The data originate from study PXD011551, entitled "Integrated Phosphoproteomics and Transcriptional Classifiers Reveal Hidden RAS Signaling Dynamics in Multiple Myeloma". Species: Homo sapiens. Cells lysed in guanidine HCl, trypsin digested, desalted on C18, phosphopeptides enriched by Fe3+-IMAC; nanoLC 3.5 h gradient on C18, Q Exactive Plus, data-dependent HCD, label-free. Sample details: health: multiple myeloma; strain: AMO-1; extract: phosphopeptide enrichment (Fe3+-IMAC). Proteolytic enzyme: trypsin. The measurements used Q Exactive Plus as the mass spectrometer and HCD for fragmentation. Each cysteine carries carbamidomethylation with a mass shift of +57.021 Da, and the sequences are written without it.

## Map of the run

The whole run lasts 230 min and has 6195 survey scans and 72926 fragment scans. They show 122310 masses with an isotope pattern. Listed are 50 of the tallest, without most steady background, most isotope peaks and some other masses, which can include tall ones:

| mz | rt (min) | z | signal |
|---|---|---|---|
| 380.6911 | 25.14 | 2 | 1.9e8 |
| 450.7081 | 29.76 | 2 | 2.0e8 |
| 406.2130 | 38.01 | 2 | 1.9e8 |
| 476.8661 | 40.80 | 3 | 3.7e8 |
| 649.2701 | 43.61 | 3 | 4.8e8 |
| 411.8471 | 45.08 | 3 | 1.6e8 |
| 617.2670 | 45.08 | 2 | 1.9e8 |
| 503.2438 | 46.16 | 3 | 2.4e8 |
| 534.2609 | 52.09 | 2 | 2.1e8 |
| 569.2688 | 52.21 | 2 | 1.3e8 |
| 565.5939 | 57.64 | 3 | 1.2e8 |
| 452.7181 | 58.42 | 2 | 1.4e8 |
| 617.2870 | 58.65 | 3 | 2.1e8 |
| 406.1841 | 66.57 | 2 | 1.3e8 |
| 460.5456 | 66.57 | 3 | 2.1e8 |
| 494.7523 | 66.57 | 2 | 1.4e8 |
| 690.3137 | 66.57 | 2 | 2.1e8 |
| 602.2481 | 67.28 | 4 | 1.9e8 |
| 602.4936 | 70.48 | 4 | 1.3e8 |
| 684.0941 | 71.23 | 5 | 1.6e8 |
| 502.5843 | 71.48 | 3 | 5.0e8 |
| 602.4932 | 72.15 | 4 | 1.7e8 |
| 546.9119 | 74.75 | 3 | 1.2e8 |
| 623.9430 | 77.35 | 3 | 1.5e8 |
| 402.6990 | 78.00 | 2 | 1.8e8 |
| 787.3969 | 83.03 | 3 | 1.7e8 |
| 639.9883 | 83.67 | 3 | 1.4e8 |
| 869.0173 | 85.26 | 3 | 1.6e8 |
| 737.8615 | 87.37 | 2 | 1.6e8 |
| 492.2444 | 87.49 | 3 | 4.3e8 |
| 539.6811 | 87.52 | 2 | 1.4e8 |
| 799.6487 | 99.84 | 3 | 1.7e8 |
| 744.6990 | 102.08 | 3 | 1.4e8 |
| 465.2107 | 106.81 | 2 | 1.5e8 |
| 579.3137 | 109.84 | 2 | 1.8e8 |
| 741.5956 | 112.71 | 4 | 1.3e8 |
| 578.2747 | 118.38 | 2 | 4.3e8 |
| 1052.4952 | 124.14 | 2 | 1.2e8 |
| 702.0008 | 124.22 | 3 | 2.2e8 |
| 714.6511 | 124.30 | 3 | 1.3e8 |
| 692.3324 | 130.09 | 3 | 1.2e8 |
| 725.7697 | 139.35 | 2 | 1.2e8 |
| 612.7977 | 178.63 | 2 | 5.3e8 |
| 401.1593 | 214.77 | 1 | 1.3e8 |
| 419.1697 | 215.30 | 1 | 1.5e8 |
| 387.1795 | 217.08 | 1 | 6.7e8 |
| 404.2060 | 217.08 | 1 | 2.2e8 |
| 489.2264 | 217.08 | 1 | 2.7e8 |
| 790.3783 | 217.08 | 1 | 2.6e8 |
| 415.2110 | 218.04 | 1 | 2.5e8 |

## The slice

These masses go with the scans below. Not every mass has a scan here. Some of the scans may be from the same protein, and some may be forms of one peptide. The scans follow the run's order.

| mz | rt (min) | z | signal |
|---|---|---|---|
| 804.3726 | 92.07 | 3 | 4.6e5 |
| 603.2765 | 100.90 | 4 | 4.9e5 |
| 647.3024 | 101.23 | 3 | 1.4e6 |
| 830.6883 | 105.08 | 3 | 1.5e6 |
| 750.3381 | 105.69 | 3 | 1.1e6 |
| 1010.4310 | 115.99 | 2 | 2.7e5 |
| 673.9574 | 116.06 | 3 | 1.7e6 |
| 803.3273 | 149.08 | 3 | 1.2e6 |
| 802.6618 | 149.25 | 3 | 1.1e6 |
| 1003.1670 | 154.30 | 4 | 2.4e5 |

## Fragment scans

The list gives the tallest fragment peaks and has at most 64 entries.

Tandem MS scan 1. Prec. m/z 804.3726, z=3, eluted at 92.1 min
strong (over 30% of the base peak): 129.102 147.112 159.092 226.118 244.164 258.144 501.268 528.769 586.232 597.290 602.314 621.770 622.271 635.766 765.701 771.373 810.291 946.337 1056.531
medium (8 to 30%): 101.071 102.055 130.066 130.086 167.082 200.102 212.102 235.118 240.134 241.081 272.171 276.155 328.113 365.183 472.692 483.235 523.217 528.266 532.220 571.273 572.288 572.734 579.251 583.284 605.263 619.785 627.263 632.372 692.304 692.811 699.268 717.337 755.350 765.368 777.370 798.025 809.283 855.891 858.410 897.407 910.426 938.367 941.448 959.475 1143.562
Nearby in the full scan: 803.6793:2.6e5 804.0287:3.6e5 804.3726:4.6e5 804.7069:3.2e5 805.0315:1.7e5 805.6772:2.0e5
Possible sequences:
  SRFHS(ph)PSTTWSPNKDTPQEK as its M+1 isotope (confidence 90%)
Protein: Protein SCAF11 (SCAF11, Q99590)
Fragment annotation:
ion	m/z
immonium Q	101.07
immonium E	102.06
y1-H2O	129.10
y2-NH3++	130.07
y1-NH3	130.09
y1	147.11
immonium W	159.09
internal PN	212.10
internal PQ	226.12
y2-H2O	258.14
y2	276.16
y4	501.27
b4	528.27
y9++	528.77
b9-H2O++	532.22
y10++	572.29
b5-H3PO4	597.29
y5	602.31
y6	717.34
parent-H3PO4+++	771.37
parent-H2O+++	798.03
b15-H3PO4++	855.89
y15++	858.41
y8	959.48
y9	1056.53
y10	1143.56

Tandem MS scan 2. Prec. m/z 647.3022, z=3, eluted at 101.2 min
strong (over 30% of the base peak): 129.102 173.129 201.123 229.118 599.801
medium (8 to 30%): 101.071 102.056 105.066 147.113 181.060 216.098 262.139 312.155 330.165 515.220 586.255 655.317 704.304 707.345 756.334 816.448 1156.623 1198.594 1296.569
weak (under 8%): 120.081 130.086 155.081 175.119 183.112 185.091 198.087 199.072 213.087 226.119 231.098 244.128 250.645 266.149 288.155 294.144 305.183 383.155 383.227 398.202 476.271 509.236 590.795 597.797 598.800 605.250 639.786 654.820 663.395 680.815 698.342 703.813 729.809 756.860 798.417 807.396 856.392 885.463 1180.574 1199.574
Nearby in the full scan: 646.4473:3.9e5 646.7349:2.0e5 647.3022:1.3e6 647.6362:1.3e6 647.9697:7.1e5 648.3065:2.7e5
Possible sequences:
  VETVSQPSES(ph)PKDTIDK (confidence 85%)
  VETVSQPS(ph)ESPKDTIDK (confidence 10%)
Protein: Protein SCAF11 (SCAF11, Q99590)
Fragment annotation for the leading candidate:
ion	m/z
immonium Q	101.07
immonium E	102.06
y1-H2O	129.10
y1-NH3	130.09
y1	147.11
internal PS	185.09
internal SQ-H2O	198.09
a2	201.12
internal ET-H2O	213.09
internal SQ	216.10
internal QP	226.12
b2	229.12
internal ET	231.10
y2-H2O	244.13
y2	262.14
internal TVS	288.16
b3-H2O	312.16
b3	330.17
y4	476.27
y11-H3PO4++	599.80
y11-H2O++	639.79
y12-H2O++	703.81
y12-NH3++	704.30
y13-H3PO4++	707.35
y13++	756.33
y15-H3PO4++	807.40
y7	816.45
y15++	856.39
y8-H3PO4	885.46
y11-H3PO4	1198.59
y11	1296.57

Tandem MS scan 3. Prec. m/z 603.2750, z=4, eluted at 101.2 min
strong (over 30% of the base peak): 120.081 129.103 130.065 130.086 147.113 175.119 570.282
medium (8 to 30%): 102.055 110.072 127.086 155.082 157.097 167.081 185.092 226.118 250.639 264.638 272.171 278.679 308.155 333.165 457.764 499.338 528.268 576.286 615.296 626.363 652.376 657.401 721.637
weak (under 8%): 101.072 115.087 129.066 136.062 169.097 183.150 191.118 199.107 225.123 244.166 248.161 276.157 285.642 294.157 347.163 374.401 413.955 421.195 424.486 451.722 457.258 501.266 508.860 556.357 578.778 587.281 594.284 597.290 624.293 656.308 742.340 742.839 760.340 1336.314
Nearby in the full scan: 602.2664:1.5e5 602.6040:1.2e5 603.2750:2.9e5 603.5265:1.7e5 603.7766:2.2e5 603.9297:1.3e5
Possible sequences:
  SRFHSPSTTWSPNKDT(ph)PQEK (confidence 50%)
  SRFHSPSTTWS(ph)PNKDTPQEK (confidence 40%)
Protein: Protein SCAF11 (SCAF11, Q99590)
Fragment annotation for the leading candidate:
ion	m/z
immonium Q	101.07
immonium E	102.06
immonium H	110.07
immonium F	120.08
y1-H2O	129.10
y1-NH3	130.09
y1	147.11
b4++	264.64
y2	276.16
b5++	308.16
y4	501.27
b4	528.27
parent-H3PO4++++	578.78
b10++	594.28
b5-H2O	597.29
b5	615.30

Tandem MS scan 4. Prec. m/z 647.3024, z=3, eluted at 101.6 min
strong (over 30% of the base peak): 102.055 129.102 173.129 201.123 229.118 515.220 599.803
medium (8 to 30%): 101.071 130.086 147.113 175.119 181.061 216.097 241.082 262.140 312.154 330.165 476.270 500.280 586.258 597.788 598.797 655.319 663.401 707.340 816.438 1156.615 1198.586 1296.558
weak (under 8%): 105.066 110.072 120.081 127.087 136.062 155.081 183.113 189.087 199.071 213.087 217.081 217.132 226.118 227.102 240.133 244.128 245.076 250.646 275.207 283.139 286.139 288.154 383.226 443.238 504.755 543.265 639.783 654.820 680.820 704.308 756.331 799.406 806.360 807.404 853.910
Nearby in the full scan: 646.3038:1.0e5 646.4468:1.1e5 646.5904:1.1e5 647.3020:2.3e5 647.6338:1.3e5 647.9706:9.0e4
The same precursor as scan 2 and at about the same time. The peaks in common include that scan's b2, b3, y1, y2, y4, y7, y11 and y13++.
Possible sequences:
  VETVSQPSES(ph)PKDTIDK (confidence 98%)
Protein: Protein SCAF11 (SCAF11, Q99590)
Fragment annotation:
ion	m/z
immonium Q	101.07
immonium E	102.06
y1-H2O	129.10
y1-NH3	130.09
y1	147.11
internal SE-CO	189.09
internal SE-H2O	199.07
a2	201.12
internal SQ	216.10
internal SE	217.08
internal QP	226.12
b2	229.12
y2-H2O	244.13
y2	262.14
internal TVS	288.15
b3-H2O	312.15
b3	330.17
y8-H3PO4++	443.24
y4	476.27
y11-H3PO4++	599.80
y11-H2O++	639.78
y12-NH3++	704.31
y13-H3PO4++	707.34
y13++	756.33
y15-H3PO4++	807.40
y7	816.44
y11-H3PO4	1198.59
y11	1296.56

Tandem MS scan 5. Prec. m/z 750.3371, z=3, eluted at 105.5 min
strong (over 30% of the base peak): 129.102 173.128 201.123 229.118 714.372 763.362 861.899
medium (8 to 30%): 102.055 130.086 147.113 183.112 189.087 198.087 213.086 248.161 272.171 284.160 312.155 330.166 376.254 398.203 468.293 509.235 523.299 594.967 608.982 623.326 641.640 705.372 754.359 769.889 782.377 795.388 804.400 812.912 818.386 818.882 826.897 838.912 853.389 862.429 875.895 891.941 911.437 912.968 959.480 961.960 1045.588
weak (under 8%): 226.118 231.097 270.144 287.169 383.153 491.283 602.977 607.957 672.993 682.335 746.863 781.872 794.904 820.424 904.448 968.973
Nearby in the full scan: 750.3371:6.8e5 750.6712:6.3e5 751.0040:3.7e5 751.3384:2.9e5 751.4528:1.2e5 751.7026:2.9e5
Against scan 4, the neutral mass is about 309.10 Da heavier. Recurring here: that scan's b2, b3 and y1.
Possible sequences:
  VETVS(ph)QPSES(ph)PKDTIDKTK (confidence 80%)
  VETVS(ph)QPS(ph)ESPKDTIDKTK (confidence 15%)
Protein: Protein SCAF11 (SCAF11, Q99590)
Fragment annotation for the leading candidate:
ion	m/z
immonium E	102.06
y1-H2O	129.10
y1-NH3	130.09
y1	147.11
a2	201.12
internal ET-H2O	213.09
internal QP	226.12
b2	229.12
internal ET	231.10
y2	248.16
b3-H2O	312.16
b3	330.17
y3	376.25
y4	491.28
y9++	523.30
y13-H3PO4++	714.37
y13-H2O++	754.36
y13++	763.36
y14-H2O++	818.39
y14-NH3++	818.88
y15-H3PO4++	861.90
y16-H3PO4++	911.44
y17-H3PO4++	961.96
y9	1045.59

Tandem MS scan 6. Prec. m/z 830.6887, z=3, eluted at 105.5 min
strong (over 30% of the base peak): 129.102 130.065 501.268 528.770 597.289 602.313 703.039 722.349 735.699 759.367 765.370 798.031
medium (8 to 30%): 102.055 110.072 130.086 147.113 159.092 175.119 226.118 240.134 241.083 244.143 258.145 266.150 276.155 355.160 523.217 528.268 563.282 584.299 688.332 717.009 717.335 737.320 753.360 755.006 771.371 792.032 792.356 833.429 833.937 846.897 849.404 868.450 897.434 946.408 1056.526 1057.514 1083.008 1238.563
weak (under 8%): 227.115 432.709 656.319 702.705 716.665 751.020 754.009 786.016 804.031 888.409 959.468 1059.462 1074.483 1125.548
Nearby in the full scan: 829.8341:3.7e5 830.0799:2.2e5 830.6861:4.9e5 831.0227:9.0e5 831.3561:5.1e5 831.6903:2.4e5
Possible sequences:
  SRFHS(ph)PSTTWS(ph)PNKDTPQEK (confidence 98%)
Protein: Protein SCAF11 (SCAF11, Q99590)
Fragment annotation:
ion	m/z
immonium E	102.06
immonium H	110.07
y1-H2O	129.10
y1-NH3	130.09
y1	147.11
immonium W	159.09
b2-NH3	227.12
b2	244.14
y2-H2O	258.15
y2	276.16
internal PQE	355.16
y4	501.27
b4	528.27
y9++	528.77
y10-H3PO4++	563.28
y5-H2O	584.30
b5-H3PO4	597.29
y5	602.31
y11-H3PO4++	656.32
y6	717.34
parent-H3PO4+++	798.03
y15-H3PO4++	849.40
b16-H3PO4++	946.41
y8	959.47
y9	1056.53
y10-H3PO4	1125.55

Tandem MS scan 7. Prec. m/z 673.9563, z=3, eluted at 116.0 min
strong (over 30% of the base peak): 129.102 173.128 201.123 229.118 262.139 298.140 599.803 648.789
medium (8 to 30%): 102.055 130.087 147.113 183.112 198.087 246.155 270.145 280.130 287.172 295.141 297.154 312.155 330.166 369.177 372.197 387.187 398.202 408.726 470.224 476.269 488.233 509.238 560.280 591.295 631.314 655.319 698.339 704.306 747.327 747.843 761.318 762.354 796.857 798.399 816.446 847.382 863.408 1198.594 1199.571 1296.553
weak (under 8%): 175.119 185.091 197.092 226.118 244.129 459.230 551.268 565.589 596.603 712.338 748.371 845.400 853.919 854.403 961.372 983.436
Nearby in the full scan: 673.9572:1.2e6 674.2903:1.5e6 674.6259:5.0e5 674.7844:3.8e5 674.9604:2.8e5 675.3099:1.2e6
Compared with scan 4, the neutral mass is about 79.96 Da heavier. Recurring here: scan 4's b2, b3, y1, y2, y4 and y7.
Possible sequences:
  VETVS(ph)QPSES(ph)PKDTIDK (confidence 90%)
  VETVS(ph)QPS(ph)ESPKDTIDK (confidence 5%)
Protein: Protein SCAF11 (SCAF11, Q99590)
Fragment annotation for the leading candidate:
ion	m/z
immonium E	102.06
y1-H2O	129.10
y1-NH3	130.09
y1	147.11
internal PS	185.09
a2	201.12
internal QP	226.12
b2	229.12
y2-H2O	244.13
y2	262.14
b3-H2O	312.16
b3	330.17
y7++	408.73
y4	476.27
y10-H3PO4++	551.27
y5	591.30
y11-H3PO4++	599.80
y11++	648.79
y12-NH3++	704.31
y13-H3PO4++	747.33
y14-H3PO4++	796.86
y7	816.45
y15-H3PO4++	847.38
y8	983.44
y11-H3PO4	1198.59

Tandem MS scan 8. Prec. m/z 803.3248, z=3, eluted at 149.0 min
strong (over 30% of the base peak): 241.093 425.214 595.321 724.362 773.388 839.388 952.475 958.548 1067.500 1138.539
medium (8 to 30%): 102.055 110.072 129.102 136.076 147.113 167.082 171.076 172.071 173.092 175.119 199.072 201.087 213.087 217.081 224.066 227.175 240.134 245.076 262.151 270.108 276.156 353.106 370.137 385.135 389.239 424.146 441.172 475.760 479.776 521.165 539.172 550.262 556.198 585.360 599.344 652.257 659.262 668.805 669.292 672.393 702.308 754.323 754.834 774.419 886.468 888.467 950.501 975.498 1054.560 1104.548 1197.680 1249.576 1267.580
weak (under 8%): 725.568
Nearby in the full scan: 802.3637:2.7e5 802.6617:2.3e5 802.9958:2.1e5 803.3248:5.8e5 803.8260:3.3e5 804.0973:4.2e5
Possible sequences:
  SSSNDSVDEET(ph)AESDTSPVLEK as its M+2 isotope (confidence 25%)
  SSSNDS(ph)VDEETAESDTSPVLEK as its M+2 isotope (confidence 20%)
  S(ph)SSNDSVDEETAESDTSPVLEK as its M+2 isotope (confidence 15%)
  SSS(ph)N(deam)DSVDEETAESDTSPVLEK as its M+1 isotope (confidence 10%)
Protein: Protein SCAF11 (SCAF11, Q99590), if the peptide is right
Fragment annotation for the leading candidate:
ion	m/z
immonium E	102.06
y1-H2O	129.10
y1	147.11
y2	276.16
y3	389.24
y5	585.36
b7-H2O	659.26
y6	672.39
y8	888.47
y9	975.50
y10	1104.55

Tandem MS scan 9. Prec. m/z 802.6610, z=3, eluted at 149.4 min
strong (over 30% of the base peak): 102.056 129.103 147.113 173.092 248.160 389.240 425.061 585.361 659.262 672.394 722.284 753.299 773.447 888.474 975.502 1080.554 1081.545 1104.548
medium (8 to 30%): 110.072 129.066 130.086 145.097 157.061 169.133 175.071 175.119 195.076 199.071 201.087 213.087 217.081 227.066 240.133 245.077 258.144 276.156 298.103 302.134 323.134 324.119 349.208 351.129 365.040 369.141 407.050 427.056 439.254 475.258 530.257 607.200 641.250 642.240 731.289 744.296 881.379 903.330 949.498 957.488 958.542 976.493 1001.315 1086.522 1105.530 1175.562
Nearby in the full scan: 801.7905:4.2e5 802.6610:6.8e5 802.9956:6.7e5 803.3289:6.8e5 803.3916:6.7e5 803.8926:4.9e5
Possible sequences:
  SSSNDS(ph)VDEETAESDTSPVLEK (confidence 60%)
  SSS(ph)NDSVDEETAESDTSPVLEK (confidence 25%)
  SS(ph)SNDSVDEETAESDTSPVLEK (confidence 5%)
Protein: Protein SCAF11 (SCAF11, Q99590)
Fragment annotation for the leading candidate:
ion	m/z
immonium E	102.06
y1-H2O	129.10
y1-NH3	130.09
internal TA-CO	145.10
y1	147.11
b2-H2O	157.06
internal TA	173.09
b2	175.07
internal ES-H2O	199.07
internal AE	201.09
internal ES	217.08
internal DE-H2O	227.07
internal DE	245.08
y2-H2O	258.14
y2	276.16
internal ETA	302.13
y3	389.24
internal PVLE	439.25
y5	585.36
b7-H3PO4	659.26
y6	672.39
y7	773.45
y8	888.47
b9-H3PO4	903.33
y9-H2O	957.49
y9	975.50
b9	1001.32
y10-H2O	1086.52
y10	1104.55
y11	1175.56

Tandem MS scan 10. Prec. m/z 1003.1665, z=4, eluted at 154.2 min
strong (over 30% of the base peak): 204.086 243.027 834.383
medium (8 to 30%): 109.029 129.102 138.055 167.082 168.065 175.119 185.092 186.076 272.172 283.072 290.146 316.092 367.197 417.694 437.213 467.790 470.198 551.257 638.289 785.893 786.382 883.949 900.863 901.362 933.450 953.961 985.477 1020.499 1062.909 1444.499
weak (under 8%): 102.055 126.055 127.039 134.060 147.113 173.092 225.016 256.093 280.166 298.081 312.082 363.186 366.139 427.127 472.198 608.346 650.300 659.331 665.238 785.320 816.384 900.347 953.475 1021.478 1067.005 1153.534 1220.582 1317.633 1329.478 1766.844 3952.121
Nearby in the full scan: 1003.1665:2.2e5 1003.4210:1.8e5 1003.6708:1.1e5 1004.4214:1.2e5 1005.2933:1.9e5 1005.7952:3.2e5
Possible sequences:
  AETAS(ph)QSQRS(ph)PISDNSGCDAPGNSNPSLSVPSSAESEK as its M+1 isotope (confidence 10%)
  AETASQS(ph)QRS(ph)PISDNSGCDAPGNSNPSLSVPSSAESEK as its M+1 isotope (confidence 10%)
  AETASQSQRS(ph)PIS(ph)DNSGCDAPGNSNPSLSVPSSAESEK as its M+1 isotope (confidence 5%)
  AETASQSQRS(ph)PISDNS(ph)GCDAPGNSNPSLSVPSSAESEK as its M+1 isotope (confidence 5%)
Protein: Protein SCAF11 (SCAF11, Q99590), if the peptide is right
Fragment annotation for the leading candidate:
ion	m/z
immonium E	102.06
y1-H2O	129.10
y1	147.11
a2	173.09
y3	363.19
y8++	417.69
internal PGNSN	470.20
y6	650.30
y13++	659.33
y8-H2O	816.38
y8	834.38
y9	933.45
y10	1020.50
b20-H3PO4++	1062.91
y12	1220.58
y13	1317.63

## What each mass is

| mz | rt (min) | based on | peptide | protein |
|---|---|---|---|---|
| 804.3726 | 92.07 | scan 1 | SRFHS(ph)PSTTWSPNKDTPQEK as its M+1 isotope | SCAF11 |
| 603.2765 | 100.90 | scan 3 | SRFHSPSTTWSPNKDT(ph)PQEK (site uncertain) | SCAF11 |
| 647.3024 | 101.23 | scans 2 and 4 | VETVSQPSES(ph)PKDTIDK | SCAF11 |
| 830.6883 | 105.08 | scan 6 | SRFHS(ph)PSTTWS(ph)PNKDTPQEK | SCAF11 |
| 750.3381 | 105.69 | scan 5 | VETVS(ph)QPSES(ph)PKDTIDKTK (site uncertain) | SCAF11 |
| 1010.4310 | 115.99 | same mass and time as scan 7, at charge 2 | VETVS(ph)QPSES(ph)PKDTIDK (site uncertain) | SCAF11 |
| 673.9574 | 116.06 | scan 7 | VETVS(ph)QPSES(ph)PKDTIDK (site uncertain) | SCAF11 |
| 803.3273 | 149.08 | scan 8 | SSSNDSVDEET(ph)AESDTSPVLEK as its M+2 isotope (only a guess) | SCAF11, if the peptide is right |
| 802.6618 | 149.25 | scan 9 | SSSNDS(ph)VDEETAESDTSPVLEK (site uncertain) | SCAF11 |
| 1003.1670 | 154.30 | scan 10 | AETAS(ph)QSQRS(ph)PISDNSGCDAPGNSNPSLSVPSSAESEK as its M+1 isotope (only a guess) | SCAF11, if the peptide is right |

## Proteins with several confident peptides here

- Scans 1, 2, 3, 4, 5, 6, 7 and 9: 4 peptides of Protein SCAF11 (SCAF11, Q99590). These scans cover residues 400-421, 767-785 and 792-811 of its 1463 residues. Scans 8 and 10 may belong here too.